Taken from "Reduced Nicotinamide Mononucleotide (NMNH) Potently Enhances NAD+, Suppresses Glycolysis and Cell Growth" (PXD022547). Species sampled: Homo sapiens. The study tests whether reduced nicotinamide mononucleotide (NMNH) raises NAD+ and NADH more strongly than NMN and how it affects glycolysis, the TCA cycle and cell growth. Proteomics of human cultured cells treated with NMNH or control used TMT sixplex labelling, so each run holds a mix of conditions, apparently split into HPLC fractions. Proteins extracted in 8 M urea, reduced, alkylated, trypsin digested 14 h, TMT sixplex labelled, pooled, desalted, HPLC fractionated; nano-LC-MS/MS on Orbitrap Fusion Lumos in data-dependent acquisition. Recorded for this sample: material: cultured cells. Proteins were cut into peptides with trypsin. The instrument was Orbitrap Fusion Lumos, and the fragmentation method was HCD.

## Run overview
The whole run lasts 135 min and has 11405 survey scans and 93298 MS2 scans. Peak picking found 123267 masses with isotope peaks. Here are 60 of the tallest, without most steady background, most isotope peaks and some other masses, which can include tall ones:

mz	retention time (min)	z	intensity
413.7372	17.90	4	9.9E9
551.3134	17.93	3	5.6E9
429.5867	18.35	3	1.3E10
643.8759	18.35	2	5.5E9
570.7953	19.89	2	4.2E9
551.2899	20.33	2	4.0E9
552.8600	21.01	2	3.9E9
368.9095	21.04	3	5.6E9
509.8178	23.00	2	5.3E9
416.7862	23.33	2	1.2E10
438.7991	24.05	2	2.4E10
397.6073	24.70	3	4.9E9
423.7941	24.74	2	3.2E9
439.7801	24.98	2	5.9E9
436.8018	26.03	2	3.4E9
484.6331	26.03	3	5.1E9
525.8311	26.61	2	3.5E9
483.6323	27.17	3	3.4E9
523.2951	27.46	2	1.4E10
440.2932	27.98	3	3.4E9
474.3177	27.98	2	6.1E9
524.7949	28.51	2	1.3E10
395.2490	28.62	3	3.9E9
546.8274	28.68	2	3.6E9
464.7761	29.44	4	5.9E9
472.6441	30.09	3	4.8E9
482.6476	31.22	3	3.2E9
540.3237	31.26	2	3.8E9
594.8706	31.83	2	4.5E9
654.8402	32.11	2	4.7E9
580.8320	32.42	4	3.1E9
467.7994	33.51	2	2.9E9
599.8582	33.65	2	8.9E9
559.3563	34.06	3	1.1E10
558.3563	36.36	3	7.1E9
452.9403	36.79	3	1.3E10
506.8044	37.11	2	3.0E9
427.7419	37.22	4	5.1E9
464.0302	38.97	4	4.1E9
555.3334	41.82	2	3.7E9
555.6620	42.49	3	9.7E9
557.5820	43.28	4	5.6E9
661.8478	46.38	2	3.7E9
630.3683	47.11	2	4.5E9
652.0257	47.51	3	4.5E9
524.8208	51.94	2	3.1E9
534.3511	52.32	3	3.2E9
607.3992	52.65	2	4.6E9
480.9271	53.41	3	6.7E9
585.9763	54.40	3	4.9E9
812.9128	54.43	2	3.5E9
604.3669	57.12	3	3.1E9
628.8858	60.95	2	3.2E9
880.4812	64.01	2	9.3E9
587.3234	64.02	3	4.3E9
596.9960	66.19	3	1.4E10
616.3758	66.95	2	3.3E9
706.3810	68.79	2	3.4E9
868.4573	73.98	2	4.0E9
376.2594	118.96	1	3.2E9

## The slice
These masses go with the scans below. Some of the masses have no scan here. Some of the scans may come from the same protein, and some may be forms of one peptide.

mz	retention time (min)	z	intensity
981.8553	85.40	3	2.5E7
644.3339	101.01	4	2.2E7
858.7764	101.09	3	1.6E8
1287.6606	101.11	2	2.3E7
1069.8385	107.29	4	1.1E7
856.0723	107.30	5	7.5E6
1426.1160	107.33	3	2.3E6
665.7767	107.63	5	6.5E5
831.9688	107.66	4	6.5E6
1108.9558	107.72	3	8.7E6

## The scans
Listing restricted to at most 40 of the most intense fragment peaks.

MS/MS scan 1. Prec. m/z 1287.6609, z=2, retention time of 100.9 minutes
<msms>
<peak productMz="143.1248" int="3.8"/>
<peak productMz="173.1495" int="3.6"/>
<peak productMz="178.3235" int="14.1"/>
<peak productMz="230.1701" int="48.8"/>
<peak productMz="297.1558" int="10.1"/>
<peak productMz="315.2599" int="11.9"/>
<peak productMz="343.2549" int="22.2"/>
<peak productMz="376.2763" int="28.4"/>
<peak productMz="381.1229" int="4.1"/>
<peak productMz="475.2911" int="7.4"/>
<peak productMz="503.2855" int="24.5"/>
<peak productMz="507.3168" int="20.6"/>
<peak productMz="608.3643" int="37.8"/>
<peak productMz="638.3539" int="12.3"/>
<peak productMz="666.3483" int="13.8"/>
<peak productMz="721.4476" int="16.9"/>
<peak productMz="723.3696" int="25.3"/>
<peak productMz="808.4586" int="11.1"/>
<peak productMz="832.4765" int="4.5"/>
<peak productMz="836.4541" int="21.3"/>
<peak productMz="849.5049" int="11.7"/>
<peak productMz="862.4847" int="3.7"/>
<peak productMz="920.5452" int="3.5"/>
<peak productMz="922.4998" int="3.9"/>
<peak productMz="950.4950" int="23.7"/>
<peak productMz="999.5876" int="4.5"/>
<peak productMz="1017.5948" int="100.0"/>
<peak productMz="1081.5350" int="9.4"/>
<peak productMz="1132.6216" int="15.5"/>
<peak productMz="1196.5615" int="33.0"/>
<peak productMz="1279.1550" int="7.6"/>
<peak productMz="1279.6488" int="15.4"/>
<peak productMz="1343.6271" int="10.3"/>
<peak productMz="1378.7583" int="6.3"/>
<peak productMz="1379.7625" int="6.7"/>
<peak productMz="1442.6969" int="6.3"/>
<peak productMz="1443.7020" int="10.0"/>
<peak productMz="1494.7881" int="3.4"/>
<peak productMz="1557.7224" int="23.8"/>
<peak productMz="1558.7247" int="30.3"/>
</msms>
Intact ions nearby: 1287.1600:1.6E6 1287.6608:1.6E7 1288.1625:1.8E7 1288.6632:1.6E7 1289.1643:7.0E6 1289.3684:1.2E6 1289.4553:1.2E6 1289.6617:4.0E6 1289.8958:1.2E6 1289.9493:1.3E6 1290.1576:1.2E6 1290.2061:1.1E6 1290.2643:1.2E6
Best candidate: [TMT6plex]-LC[Carbamidomethyl]YGLNMDFVDPAQITMK[TMT6plex]
Posterior probability: 0.99
Lower-ranked matches: none
Marked peaks: 1017.5948 = y7, 230.1701 = whole tag, 608.3643 = y3, 1196.5615 = b8, 1558.7247 = b11 M+1, 376.2763 = y1, 723.3696 = b4, 503.2855 = b2, 1557.7224 = b11, 950.4950 = b6, 343.2549 = b1, 836.4541 = b5, 507.3168 = y2, 721.4476 = y4, 1132.6216 = y8, 1279.6488 = prec-17^2+ M+1, 666.3483 = b3, 638.3539 = a3, 315.2599 = a1, 849.5049 = y5, 808.4586 = a5, 1343.6271 = b9, 297.1558 = PAQ internal, 1443.7020 = b10 M+1, 1081.5350 = b7, 1279.1550 = prec-17^2+, 475.2911 = a2, 1379.7625 = y10 M+1, 1442.6969 = b10, 1378.7583 = y10, 832.4765 = y5-17, 999.5876 = y7-18, 381.1229 = C[Carbamidomethyl]YG internal, 922.4998 = a6, 920.5452 = y6

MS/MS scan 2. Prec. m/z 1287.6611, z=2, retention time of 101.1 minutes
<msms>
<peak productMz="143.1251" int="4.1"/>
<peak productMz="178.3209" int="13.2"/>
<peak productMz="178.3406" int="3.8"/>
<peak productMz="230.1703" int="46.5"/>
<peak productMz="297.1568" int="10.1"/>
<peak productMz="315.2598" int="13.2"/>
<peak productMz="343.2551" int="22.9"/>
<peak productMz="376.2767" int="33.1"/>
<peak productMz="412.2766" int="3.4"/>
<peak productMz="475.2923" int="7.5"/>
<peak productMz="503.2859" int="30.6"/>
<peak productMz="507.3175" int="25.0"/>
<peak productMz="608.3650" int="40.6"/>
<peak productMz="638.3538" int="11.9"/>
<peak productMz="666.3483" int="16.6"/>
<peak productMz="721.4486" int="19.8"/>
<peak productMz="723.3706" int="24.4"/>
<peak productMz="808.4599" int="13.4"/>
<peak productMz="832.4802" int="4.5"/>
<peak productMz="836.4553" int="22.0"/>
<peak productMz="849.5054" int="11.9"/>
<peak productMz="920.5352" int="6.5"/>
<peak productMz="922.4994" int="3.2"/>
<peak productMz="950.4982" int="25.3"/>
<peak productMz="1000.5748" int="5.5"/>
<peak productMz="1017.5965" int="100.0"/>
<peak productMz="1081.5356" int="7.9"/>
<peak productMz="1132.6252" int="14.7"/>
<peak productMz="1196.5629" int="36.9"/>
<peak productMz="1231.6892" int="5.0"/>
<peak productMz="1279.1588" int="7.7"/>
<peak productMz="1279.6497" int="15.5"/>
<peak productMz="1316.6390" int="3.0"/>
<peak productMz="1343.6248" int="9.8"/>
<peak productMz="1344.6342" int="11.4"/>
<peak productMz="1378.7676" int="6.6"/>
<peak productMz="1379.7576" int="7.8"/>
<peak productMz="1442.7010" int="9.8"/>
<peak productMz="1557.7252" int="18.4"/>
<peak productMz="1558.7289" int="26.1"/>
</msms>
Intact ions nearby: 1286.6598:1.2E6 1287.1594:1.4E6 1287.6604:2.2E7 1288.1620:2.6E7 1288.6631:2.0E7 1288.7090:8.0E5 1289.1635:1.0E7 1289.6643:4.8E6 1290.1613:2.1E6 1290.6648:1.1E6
Same precursor as scan 1 and at about the same time. Shared peaks include that scan's y2, y3, y4, y5, y6, y7, y8 and y10.
Best candidate: [TMT6plex]-LC[Carbamidomethyl]YGLNMDFVDPAQITMK[TMT6plex]
Posterior probability: 0.99
Lower-ranked matches: none
Marked peaks: 1017.5965 = y7, 230.1703 = whole tag, 608.3650 = y3, 1196.5629 = b8, 376.2767 = y1, 503.2859 = b2, 1558.7289 = b11 M+1, 950.4982 = b6, 507.3175 = y2, 723.3706 = b4, 343.2551 = b1, 836.4553 = b5, 721.4486 = y4, 1557.7252 = b11, 666.3483 = b3, 1279.6497 = prec-17^2+ M+1, 1132.6252 = y8, 808.4599 = a5, 315.2598 = a1, 638.3538 = a3, 849.5054 = y5, 1344.6342 = b9 M+1, 297.1568 = PAQ internal, 1343.6248 = b9, 1442.7010 = b10, 1081.5356 = b7, 1279.1588 = prec-17^2+, 475.2923 = a2, 1378.7676 = y10, 920.5352 = y6, 1000.5748 = y7-17, 1231.6892 = y9, 832.4802 = y5-17, 922.4994 = a6

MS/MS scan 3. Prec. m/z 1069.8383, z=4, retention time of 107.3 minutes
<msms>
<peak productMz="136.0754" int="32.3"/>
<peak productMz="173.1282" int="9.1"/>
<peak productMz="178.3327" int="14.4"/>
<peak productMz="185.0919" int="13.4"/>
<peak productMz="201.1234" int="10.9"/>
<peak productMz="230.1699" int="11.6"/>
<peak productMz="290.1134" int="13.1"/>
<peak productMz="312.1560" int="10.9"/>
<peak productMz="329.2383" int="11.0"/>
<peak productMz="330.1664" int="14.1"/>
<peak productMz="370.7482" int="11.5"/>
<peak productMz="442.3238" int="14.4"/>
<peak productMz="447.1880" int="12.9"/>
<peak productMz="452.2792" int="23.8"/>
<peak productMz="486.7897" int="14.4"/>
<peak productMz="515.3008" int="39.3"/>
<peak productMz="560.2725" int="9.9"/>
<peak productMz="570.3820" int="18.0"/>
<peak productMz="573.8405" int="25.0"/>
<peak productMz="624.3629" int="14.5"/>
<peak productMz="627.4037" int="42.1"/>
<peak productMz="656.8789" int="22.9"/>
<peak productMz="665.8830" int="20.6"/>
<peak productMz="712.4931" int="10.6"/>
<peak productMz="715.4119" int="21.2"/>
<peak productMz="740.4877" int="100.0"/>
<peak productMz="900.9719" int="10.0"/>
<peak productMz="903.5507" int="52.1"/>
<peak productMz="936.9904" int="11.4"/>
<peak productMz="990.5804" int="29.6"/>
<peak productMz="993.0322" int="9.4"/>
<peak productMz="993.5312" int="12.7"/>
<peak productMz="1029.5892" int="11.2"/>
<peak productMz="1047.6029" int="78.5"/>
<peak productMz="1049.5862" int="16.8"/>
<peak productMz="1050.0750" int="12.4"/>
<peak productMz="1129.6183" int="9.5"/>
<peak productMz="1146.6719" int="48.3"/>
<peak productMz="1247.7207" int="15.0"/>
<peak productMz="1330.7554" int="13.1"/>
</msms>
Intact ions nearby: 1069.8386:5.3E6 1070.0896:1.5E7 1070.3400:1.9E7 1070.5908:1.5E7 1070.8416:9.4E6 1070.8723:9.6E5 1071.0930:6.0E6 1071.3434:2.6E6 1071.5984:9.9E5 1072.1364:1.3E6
Best candidate: [TMT6plex]-VIQGLYSGVTTVELDTLAAETAATLTTK[TMT6plex]HPDYAILAA
Posterior probability: 0.90
Lower-ranked matches: none
Marked peaks: 740.4877 = b5, 1047.6029 = b8, 903.5507 = b6, 1146.6719 = b9, 627.4037 = b4, 136.0754 = immonium Y, 990.5804 = b7, 570.3820 = b3, 1247.7207 = b10, 442.3238 = b2, 330.1664 = TVE internal, 1330.7554 = b11-18, 447.1880 = PDYA internal, 1050.0750 = y18-17^2+, 230.1699 = whole tag, 1029.5892 = b8-18, 329.2383 = b1, 201.1234 = VT internal, 312.1560 = TVE-18 internal, 712.4931 = a5, 560.2725 = PDYAI internal, 1129.6183 = y20^2+, 173.1282 = VT-28 internal

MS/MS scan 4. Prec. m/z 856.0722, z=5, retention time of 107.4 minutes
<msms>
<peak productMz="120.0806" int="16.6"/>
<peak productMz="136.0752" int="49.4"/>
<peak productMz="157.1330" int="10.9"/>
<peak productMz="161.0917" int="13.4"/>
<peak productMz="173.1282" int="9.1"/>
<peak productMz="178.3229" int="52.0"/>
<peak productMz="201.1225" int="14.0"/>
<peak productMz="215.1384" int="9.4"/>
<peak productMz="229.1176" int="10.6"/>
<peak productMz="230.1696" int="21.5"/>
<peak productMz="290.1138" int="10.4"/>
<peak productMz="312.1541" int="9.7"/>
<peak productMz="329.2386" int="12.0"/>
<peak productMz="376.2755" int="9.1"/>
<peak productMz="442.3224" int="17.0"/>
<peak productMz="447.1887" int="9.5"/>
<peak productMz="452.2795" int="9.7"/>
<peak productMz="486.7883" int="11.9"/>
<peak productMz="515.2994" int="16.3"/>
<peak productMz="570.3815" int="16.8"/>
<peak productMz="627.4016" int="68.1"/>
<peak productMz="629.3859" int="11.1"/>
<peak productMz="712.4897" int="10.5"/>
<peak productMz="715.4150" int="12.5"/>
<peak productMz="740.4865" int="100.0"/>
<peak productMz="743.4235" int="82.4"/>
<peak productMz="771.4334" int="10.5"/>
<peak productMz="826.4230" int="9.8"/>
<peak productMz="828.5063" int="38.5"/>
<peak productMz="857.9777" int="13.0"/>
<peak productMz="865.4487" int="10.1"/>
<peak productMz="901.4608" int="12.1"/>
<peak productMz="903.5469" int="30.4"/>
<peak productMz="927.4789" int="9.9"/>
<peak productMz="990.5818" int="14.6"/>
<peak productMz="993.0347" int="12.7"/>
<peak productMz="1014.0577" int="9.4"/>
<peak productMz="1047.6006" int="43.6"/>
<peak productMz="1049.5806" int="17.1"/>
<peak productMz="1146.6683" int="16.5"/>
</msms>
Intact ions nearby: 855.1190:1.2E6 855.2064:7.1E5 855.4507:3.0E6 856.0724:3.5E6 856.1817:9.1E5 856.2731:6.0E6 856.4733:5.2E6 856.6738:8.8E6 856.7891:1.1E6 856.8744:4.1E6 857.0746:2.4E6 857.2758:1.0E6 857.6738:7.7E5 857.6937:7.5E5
Same neutral mass as scan 3, in a different charge state and at about the same time. The peaks in common include scan 3's b2, b3, b4, b5, b6, b7, b8 and b9.
Best candidate: [TMT6plex]-VIQGLYSGVTTVELDTLAAETAATLTTK[TMT6plex]HPDYAILAA
Posterior probability: 0.90
Lower-ranked matches: none
Marked peaks: 740.4865 = b5, 627.4016 = b4, 136.0752 = immonium Y, 1047.6006 = b8, 903.5469 = b6, 230.1696 = whole tag, 1049.5806 = y18-18^2+, 442.3224 = b2, 570.3815 = b3, 1146.6683 = b9, 990.5818 = b7, 201.1225 = VT internal, 161.0917 = y2, 329.2386 = b1, 229.1176 = VE internal, 712.4897 = a5, 447.1887 = PDYA internal, 215.1384 = TL internal, 173.1282 = VT-28 internal

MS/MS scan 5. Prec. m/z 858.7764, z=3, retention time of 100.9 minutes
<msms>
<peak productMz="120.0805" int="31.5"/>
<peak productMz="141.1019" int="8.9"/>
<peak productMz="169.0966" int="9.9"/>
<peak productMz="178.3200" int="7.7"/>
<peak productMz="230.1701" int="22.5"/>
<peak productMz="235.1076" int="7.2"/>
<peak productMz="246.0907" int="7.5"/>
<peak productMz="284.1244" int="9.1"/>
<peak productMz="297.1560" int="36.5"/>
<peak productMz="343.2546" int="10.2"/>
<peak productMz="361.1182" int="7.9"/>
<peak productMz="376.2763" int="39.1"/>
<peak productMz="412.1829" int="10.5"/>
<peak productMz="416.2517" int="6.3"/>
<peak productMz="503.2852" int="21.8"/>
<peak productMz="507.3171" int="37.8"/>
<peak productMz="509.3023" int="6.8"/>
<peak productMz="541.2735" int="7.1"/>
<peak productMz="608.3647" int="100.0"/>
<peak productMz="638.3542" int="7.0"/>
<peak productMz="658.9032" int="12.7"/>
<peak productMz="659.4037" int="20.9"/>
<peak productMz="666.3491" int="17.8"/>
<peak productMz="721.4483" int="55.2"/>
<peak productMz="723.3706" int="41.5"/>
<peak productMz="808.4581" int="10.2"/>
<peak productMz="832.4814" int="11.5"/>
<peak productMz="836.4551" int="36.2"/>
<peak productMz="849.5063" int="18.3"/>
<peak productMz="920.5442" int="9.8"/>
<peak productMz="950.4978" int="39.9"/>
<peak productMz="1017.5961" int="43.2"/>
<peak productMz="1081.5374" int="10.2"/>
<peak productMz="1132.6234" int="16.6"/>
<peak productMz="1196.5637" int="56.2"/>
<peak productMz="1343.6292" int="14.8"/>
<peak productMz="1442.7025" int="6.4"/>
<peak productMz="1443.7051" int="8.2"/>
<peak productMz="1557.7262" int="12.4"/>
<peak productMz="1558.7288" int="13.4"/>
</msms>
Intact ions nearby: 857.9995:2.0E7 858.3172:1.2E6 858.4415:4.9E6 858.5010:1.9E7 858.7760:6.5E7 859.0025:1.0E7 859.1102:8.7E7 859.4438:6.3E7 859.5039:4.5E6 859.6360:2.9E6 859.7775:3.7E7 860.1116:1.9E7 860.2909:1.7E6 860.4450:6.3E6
The same neutral mass as scan 1, at another charge and at about the same time. Recurring here: scan 1's y1, y2, y3, y4, y5, y6, y7 and y8.
Best candidate: [TMT6plex]-LC[Carbamidomethyl]YGLNMDFVDPAQITMK[TMT6plex]
Posterior probability: 0.99
Lower-ranked matches: none
Marked peaks: 608.3647 = y3, 1196.5637 = b8, 721.4483 = y4, 1017.5961 = y7, 723.3706 = b4, 950.4978 = b6, 376.2763 = y1, 507.3171 = y2, 297.1560 = PAQ internal, 836.4551 = b5, 120.0805 = immonium F, 230.1701 = whole tag, 503.2852 = b2, 849.5063 = y5, 666.3491 = b3, 1132.6234 = y8, 1343.6292 = b9, 1558.7288 = b11 M+1, 1557.7262 = b11, 832.4814 = y5-17, 412.1829 = DPAQ internal, 808.4581 = a5, 1081.5374 = b7, 343.2546 = b1, 169.0966 = PA internal, 920.5442 = y6, 284.1244 = DPA internal, 141.1019 = PA-28 internal, 1443.7051 = b10 M+1, 361.1182 = NMD internal, 246.0907 = NM internal, 638.3542 = a3, 509.3023 = y7^2+, 1442.7025 = b10, 416.2517 = y5-18^2+

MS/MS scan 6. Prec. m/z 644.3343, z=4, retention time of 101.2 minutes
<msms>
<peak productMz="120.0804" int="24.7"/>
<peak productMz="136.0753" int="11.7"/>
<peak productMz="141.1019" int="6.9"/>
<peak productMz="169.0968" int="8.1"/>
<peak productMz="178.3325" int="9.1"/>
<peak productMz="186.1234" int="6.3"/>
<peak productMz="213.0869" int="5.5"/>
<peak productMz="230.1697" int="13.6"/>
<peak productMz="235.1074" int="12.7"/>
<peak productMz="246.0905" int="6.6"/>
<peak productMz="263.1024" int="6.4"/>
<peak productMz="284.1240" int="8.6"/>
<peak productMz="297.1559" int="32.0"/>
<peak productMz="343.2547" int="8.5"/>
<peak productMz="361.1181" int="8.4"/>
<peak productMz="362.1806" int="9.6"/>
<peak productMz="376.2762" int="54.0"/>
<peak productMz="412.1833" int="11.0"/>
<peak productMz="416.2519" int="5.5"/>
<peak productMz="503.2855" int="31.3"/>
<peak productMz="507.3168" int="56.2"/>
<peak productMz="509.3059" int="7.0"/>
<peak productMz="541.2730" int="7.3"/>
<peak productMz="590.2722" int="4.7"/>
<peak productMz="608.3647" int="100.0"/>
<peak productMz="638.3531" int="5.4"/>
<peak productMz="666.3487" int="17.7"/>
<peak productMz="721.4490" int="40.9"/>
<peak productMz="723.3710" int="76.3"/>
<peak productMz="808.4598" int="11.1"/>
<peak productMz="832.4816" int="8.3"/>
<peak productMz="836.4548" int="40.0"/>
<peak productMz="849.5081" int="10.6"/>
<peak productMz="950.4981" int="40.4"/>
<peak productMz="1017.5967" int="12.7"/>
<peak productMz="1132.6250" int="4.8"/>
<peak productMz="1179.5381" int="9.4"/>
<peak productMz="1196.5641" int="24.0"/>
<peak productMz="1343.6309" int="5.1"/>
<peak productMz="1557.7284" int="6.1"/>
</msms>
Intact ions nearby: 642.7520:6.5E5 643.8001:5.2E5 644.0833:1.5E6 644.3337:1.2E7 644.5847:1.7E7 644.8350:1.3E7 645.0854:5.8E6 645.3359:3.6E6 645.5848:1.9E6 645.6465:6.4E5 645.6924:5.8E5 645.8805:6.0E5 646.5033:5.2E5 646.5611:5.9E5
Same neutral mass as scan 2, in a different charge state and at about the same time. Recurring here: that scan's b11, y1, y2, y3, y4, y5, y7 and y8.
Best candidate: [TMT6plex]-LC[Carbamidomethyl]YGLNMDFVDPAQITMK[TMT6plex]
Posterior probability: 0.99
Lower-ranked matches: none
Marked peaks: 608.3647 = y3, 723.3710 = b4, 507.3168 = y2, 376.2762 = y1, 721.4490 = y4, 950.4981 = b6, 836.4548 = b5, 297.1559 = PAQ internal, 503.2855 = b2, 120.0804 = immonium F, 1196.5641 = b8, 666.3487 = b3, 230.1697 = whole tag, 1017.5967 = y7, 235.1074 = DF-28 internal, 136.0753 = immonium Y, 808.4598 = a5, 412.1833 = DPAQ internal, 849.5081 = y5, 1179.5381 = b8-17, 284.1240 = DPA internal, 343.2547 = b1, 361.1181 = NMD internal, 832.4816 = y5-17, 169.0968 = PA internal, 509.3059 = y7^2+, 141.1019 = PA-28 internal, 246.0905 = NM internal, 263.1024 = DF internal, 1557.7284 = b11, 213.0869 = DP internal, 416.2519 = y5-18^2+, 638.3531 = a3, 1343.6309 = b9, 1132.6250 = y8

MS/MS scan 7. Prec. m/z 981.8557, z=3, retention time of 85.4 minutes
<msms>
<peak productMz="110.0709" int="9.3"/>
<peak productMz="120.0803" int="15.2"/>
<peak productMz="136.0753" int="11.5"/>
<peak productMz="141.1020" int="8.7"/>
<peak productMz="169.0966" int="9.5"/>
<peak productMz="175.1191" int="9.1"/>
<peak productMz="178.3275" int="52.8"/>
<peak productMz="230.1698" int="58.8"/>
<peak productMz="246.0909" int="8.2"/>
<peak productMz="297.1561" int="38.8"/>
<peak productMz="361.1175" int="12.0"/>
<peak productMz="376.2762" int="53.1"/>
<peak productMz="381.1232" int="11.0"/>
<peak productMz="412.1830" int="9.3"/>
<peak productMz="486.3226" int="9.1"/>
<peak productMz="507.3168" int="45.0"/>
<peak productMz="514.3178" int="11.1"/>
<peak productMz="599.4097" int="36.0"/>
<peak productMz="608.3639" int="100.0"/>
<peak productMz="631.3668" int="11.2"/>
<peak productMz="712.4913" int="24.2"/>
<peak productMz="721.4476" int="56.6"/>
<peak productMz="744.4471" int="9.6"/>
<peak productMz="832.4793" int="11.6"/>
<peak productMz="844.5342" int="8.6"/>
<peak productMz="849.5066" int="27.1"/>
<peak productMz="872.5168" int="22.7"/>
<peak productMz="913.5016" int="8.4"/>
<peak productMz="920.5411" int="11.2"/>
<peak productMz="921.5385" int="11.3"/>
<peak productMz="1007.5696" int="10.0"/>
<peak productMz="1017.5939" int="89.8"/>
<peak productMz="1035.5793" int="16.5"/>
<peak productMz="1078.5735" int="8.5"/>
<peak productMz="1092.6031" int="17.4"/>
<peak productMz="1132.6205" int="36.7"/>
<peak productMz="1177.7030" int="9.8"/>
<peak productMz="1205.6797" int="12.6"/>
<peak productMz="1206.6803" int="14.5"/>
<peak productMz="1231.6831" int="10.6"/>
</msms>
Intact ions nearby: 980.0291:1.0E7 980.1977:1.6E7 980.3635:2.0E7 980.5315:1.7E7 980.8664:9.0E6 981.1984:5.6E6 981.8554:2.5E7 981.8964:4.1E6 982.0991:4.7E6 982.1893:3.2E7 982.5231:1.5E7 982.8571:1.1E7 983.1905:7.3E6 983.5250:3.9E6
Against scan 6, the neutral mass is about 369.24 Da heavier. Recurring here: that scan's y1, y2, y3, y4, y5, y7 and y8. Shifted by that mass: that scan's b1 to 712.4913 (b4 here), b2 to 872.5168 (b5 here), b3 to 1035.5793 (b6 here), b4 to 1092.6031 (b7 here), b5 to 1205.6797 (b8 here).
Best candidate: IQK[TMT6plex]LC[Carbamidomethyl]YGLNMDFVDPAQITMK[TMT6plex]
Posterior probability: 0.99
Lower-ranked matches: none
Marked peaks: 608.3639 = y3, 1017.5939 = y7, 230.1698 = whole tag, 721.4476 = y4, 376.2762 = y1, 507.3168 = y2, 297.1561 = PAQ internal, 1132.6205 = y8, 599.4097 = b3, 849.5066 = y5, 712.4913 = b4, 872.5168 = b5, 1092.6031 = b7, 1035.5793 = b6, 120.0803 = immonium F, 1206.6803 = b8 M+1, 1205.6797 = b8, 361.1175 = NMD internal, 832.4793 = y5-17, 136.0753 = immonium Y, 921.5385 = y6 M+1, 920.5411 = y6, 381.1232 = C[Carbamidomethyl]YG internal, 1231.6831 = y9, 169.0966 = PA internal, 412.1830 = DPAQ internal, 486.3226 = QK[TMT6plex] internal, 141.1020 = PA-28 internal, 246.0909 = NM internal

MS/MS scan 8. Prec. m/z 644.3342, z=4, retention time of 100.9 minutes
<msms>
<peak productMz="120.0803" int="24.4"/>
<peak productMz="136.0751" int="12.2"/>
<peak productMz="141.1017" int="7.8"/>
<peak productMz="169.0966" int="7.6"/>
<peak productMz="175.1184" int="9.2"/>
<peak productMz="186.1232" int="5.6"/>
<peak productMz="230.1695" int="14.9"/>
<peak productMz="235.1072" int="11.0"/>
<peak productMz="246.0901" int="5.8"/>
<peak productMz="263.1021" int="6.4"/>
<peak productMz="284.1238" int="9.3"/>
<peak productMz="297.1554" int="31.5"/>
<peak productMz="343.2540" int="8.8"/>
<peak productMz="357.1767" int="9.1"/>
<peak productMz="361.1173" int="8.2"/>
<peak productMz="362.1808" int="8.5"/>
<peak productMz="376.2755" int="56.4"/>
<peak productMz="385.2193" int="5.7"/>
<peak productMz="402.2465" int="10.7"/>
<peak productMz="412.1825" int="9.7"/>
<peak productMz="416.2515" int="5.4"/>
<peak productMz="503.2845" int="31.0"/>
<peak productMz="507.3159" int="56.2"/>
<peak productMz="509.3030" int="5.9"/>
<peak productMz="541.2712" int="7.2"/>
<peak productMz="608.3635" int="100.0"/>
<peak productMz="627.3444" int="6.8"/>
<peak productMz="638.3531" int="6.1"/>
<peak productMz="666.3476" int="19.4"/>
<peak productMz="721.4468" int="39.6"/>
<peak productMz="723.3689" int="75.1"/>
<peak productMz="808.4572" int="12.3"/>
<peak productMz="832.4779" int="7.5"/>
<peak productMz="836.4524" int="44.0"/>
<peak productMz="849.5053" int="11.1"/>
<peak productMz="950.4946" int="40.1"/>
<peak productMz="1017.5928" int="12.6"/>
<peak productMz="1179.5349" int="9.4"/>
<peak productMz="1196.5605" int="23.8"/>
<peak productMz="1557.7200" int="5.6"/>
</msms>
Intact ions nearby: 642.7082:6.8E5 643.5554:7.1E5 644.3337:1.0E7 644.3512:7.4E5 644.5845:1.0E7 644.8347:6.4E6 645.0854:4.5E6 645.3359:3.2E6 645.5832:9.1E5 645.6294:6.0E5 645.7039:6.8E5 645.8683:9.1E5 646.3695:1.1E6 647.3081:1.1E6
Same neutral mass as scan 2, at another charge and at about the same time. Recurring here: scan 2's b8, b11, y1, y2, y3, y4, y5 and y7.
Best candidate: [TMT6plex]-LC[Carbamidomethyl]YGLNMDFVDPAQITMK[TMT6plex]
Posterior probability: 0.99
Lower-ranked matches: none
Marked peaks: 608.3635 = y3, 723.3689 = b4, 376.2755 = y1, 507.3159 = y2, 836.4524 = b5, 950.4946 = b6, 721.4468 = y4, 297.1554 = PAQ internal, 503.2845 = b2, 120.0803 = immonium F, 1196.5605 = b8, 666.3476 = b3, 230.1695 = whole tag, 1017.5928 = y7, 808.4572 = a5, 136.0751 = immonium Y, 849.5053 = y5, 235.1072 = DF-28 internal, 412.1825 = DPAQ internal, 1179.5349 = b8-17, 284.1238 = DPA internal, 343.2540 = b1, 361.1173 = NMD internal, 141.1017 = PA-28 internal, 169.0966 = PA internal, 832.4779 = y5-17, 263.1021 = DF internal, 638.3531 = a3, 509.3030 = y7^2+, 246.0901 = NM internal, 1557.7200 = b11, 416.2515 = y5-18^2+

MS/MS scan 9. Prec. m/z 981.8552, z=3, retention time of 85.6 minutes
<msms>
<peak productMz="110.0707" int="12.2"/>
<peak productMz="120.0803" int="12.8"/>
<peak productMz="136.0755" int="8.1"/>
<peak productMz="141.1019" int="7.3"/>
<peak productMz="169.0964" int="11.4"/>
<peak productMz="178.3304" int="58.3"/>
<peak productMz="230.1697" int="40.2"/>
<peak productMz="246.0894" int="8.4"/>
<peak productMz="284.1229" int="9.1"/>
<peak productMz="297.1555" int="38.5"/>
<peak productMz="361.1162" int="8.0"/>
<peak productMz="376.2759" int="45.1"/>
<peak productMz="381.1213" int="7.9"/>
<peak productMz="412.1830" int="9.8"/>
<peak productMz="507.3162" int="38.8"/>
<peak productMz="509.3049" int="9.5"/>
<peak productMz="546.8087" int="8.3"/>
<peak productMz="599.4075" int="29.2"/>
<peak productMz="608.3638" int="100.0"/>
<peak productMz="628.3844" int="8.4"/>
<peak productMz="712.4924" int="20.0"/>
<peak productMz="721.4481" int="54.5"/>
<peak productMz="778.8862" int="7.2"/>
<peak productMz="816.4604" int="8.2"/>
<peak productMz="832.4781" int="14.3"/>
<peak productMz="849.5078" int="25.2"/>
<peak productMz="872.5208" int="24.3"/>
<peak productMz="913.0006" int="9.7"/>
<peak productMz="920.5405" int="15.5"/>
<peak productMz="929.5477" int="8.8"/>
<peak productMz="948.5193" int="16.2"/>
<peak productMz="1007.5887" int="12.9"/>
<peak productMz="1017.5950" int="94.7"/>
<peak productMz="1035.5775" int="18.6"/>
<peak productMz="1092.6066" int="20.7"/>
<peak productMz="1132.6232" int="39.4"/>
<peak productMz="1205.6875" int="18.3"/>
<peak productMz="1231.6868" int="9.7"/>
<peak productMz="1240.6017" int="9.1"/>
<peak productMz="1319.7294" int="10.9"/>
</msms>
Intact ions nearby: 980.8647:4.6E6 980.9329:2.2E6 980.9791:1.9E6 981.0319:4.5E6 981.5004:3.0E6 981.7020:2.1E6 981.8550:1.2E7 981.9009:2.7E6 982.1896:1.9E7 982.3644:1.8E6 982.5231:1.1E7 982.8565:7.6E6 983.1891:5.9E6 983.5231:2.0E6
Same precursor as scan 7 and at about the same time. Shared peaks include scan 7's y2, y3, y4, y5, y6, y7, y8 and y9.
Best candidate: IQK[TMT6plex]LC[Carbamidomethyl]YGLNMDFVDPAQITMK[TMT6plex]
Posterior probability: 0.99
Lower-ranked matches: none
Marked peaks: 608.3638 = y3, 1017.5950 = y7, 721.4481 = y4, 376.2759 = y1, 230.1697 = whole tag, 1132.6232 = y8, 507.3162 = y2, 297.1555 = PAQ internal, 599.4075 = b3, 849.5078 = y5, 872.5208 = b5, 1092.6066 = b7, 712.4924 = b4, 1035.5775 = b6, 1205.6875 = b8, 920.5405 = y6, 832.4781 = y5-17, 1007.5887 = a6, 120.0803 = immonium F, 169.0964 = PA internal, 1319.7294 = b9, 412.1830 = DPAQ internal, 1231.6868 = y9, 509.3049 = y7^2+, 284.1229 = DPA internal, 246.0894 = NM internal, 546.8087 = b7^2+, 136.0755 = immonium Y, 361.1162 = NMD internal, 381.1213 = C[Carbamidomethyl]YG internal, 141.1019 = PA-28 internal

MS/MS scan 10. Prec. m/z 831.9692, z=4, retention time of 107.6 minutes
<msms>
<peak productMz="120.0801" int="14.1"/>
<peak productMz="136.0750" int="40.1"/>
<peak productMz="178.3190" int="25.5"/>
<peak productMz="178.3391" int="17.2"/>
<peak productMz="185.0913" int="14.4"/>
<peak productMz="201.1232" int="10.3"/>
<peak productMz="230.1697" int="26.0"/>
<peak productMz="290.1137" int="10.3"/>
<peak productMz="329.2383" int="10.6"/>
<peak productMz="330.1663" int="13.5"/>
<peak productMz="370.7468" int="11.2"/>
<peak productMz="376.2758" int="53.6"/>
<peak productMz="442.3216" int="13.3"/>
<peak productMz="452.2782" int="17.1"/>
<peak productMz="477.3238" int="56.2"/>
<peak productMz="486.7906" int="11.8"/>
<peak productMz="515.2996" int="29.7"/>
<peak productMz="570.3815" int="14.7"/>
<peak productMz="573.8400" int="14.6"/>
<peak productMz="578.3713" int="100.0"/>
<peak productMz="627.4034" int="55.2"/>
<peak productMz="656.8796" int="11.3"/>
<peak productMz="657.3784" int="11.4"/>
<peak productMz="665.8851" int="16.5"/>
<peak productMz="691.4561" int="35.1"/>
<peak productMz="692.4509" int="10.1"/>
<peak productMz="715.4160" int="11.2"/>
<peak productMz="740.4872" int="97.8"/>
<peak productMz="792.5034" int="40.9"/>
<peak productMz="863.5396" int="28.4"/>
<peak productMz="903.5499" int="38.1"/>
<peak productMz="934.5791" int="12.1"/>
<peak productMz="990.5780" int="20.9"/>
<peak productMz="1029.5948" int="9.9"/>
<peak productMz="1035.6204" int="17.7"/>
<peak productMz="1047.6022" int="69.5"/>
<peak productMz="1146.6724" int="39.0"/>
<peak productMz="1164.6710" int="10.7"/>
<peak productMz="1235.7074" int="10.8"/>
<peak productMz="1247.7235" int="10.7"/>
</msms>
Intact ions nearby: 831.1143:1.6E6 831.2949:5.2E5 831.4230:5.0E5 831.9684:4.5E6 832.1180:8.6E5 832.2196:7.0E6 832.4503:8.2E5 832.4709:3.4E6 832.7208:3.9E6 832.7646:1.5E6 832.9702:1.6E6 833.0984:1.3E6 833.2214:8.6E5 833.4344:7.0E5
Compared with scan 3, the neutral mass is about 951.48 Da lighter. Shared peaks include that scan's b3, b4, b5, b6, b7, b8, b9 and b10.
Best candidate: [TMT6plex]-VIQGLYSGVTTVELDTLAAETAATLTTK[TMT6plex]
Posterior probability: 0.99
Lower-ranked matches: none
Marked peaks: 578.3713 = y3, 740.4872 = b5, 1047.6022 = b8, 477.3238 = y2, 627.4034 = b4, 376.2758 = y1, 792.5034 = y5, 136.0750 = immonium Y, 1146.6724 = b9, 903.5499 = b6, 691.4561 = y4, 863.5396 = y6, 230.1697 = whole tag, 990.5780 = b7, 1035.6204 = y8, 570.3815 = b3, 330.1663 = TVE internal, 442.3216 = b2, 934.5791 = y7, 1235.7074 = y10, 1247.7235 = b10, 1164.6710 = y9, 329.2383 = b1, 201.1232 = VT internal, 1029.5948 = b8-18

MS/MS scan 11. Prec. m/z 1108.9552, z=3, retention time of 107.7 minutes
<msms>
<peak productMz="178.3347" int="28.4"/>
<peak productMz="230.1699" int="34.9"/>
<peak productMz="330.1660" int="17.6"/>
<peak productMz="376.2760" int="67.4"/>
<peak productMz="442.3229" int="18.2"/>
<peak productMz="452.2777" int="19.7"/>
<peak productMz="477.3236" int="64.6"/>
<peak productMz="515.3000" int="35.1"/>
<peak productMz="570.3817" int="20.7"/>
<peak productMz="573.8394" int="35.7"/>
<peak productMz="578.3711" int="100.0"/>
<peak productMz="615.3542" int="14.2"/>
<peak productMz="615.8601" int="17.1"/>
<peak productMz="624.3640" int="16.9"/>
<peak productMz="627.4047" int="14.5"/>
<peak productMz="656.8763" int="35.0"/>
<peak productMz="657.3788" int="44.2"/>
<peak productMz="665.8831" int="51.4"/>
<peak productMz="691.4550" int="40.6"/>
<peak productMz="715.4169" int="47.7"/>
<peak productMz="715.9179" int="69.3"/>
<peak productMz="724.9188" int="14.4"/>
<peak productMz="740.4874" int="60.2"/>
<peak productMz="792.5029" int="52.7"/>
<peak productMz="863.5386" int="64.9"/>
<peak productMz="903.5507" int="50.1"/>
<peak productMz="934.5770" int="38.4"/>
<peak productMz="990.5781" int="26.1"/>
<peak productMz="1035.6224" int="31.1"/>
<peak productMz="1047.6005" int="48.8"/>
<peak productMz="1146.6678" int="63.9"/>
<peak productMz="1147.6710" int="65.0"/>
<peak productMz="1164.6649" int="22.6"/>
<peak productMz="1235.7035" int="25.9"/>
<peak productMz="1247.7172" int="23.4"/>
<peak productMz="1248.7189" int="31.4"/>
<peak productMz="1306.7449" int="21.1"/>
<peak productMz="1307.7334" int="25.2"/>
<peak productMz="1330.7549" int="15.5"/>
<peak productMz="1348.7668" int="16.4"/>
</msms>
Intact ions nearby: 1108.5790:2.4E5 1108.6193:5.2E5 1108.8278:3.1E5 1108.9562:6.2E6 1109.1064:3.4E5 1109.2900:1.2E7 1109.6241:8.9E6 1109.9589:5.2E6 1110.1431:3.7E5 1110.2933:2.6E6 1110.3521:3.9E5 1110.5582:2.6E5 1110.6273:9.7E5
Same neutral mass as scan 10, in a different charge state and at about the same time. Recurring here: that scan's y3, y4, y5, y6, y7, y8, y9 and y10.
Best candidate: [TMT6plex]-VIQGLYSGVTTVELDTLAAETAATLTTK[TMT6plex]
Posterior probability: 0.99
Lower-ranked matches: none
Marked peaks: 578.3711 = y3, 376.2760 = y1, 1147.6710 = b9 M+1, 863.5386 = y6, 477.3236 = y2, 1146.6678 = b9, 740.4874 = b5, 792.5029 = y5, 903.5507 = b6, 1047.6005 = b8, 691.4550 = y4, 934.5770 = y7, 230.1699 = whole tag, 1248.7189 = b10 M+1, 1035.6224 = y8, 990.5781 = b7, 1235.7035 = y10, 1247.7172 = b10, 1164.6649 = y9, 1306.7449 = y11, 570.3817 = b3, 442.3229 = b2, 330.1660 = TVE internal, 1348.7668 = b11, 1330.7549 = b11-18, 627.4047 = b4

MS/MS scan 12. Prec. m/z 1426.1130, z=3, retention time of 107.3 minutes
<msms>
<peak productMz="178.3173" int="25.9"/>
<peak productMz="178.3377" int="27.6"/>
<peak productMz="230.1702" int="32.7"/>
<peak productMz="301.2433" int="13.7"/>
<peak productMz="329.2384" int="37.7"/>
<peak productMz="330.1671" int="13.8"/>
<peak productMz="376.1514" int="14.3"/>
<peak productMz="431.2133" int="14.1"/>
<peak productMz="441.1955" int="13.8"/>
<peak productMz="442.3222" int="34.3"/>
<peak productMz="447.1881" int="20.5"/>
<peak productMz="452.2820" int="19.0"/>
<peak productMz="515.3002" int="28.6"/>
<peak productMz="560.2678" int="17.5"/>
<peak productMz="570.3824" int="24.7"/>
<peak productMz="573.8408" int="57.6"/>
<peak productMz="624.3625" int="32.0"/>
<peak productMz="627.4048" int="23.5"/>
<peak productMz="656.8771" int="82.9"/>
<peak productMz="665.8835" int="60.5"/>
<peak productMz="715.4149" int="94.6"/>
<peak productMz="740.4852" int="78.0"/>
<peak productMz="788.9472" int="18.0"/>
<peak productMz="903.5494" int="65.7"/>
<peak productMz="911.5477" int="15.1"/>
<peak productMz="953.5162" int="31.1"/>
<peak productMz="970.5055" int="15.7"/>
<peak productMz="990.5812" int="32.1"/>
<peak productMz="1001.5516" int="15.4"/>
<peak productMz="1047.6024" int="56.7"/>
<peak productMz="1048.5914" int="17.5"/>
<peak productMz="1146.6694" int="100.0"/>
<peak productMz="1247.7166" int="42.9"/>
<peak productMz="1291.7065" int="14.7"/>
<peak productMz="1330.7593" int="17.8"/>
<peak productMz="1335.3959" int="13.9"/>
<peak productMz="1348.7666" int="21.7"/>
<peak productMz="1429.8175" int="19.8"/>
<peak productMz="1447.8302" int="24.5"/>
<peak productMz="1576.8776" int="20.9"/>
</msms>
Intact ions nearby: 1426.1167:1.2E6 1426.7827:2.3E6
The same neutral mass as scan 3, in a different charge state and at about the same time. Recurring here: that scan's b3, b4, b5, b6, b7, b8, b9 and b10.
Best candidate: [TMT6plex]-VIQGLYSGVTTVELDTLAAETAATLTTK[TMT6plex]HPDYAILAA
Posterior probability: 0.90
Lower-ranked matches: none
Marked peaks: 1146.6694 = b9, 740.4852 = b5, 903.5494 = b6, 1047.6024 = b8, 1247.7166 = b10, 329.2384 = b1, 442.3222 = b2, 230.1702 = whole tag, 990.5812 = b7, 570.3824 = b3, 1447.8302 = b12, 627.4048 = b4, 1348.7666 = b11, 1576.8776 = b13, 447.1881 = PDYA internal, 1429.8175 = b12-18, 1330.7593 = b11-18, 560.2678 = PDYAI internal, 970.5055 = y9, 376.1514 = PDY internal, 431.2133 = TTVE internal, 330.1671 = TVE internal, 301.2433 = a1

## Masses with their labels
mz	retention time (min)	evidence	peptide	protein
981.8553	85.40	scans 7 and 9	IQK[TMT6plex]LC[Carbamidomethyl]YGLNMDFVDPAQITMK[TMT6plex]	RRM1
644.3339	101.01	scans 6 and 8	[TMT6plex]-LC[Carbamidomethyl]YGLNMDFVDPAQITMK[TMT6plex]	RRM1
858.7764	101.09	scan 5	[TMT6plex]-LC[Carbamidomethyl]YGLNMDFVDPAQITMK[TMT6plex]	RRM1
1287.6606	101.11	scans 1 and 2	[TMT6plex]-LC[Carbamidomethyl]YGLNMDFVDPAQITMK[TMT6plex]	RRM1
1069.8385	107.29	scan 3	[TMT6plex]-VIQGLYSGVTTVELDTLAAETAATLTTK[TMT6plex]HPDYAILAA	RRM1
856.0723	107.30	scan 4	[TMT6plex]-VIQGLYSGVTTVELDTLAAETAATLTTK[TMT6plex]HPDYAILAA	RRM1
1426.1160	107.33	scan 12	[TMT6plex]-VIQGLYSGVTTVELDTLAAETAATLTTK[TMT6plex]HPDYAILAA	RRM1
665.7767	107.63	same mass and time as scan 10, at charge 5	[TMT6plex]-VIQGLYSGVTTVELDTLAAETAATLTTK[TMT6plex]	RRM1
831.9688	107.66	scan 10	[TMT6plex]-VIQGLYSGVTTVELDTLAAETAATLTTK[TMT6plex]	RRM1
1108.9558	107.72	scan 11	[TMT6plex]-VIQGLYSGVTTVELDTLAAETAATLTTK[TMT6plex]	RRM1

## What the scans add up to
- Scans 1, 2, 3, 4, 5, 6, 7, 8, 9, 10, 11 and 12: 4 peptides of Ribonucleoside-diphosphate reductase large subunit (RRM1, P23921). These scans cover residues 22-79 of its 792 residues.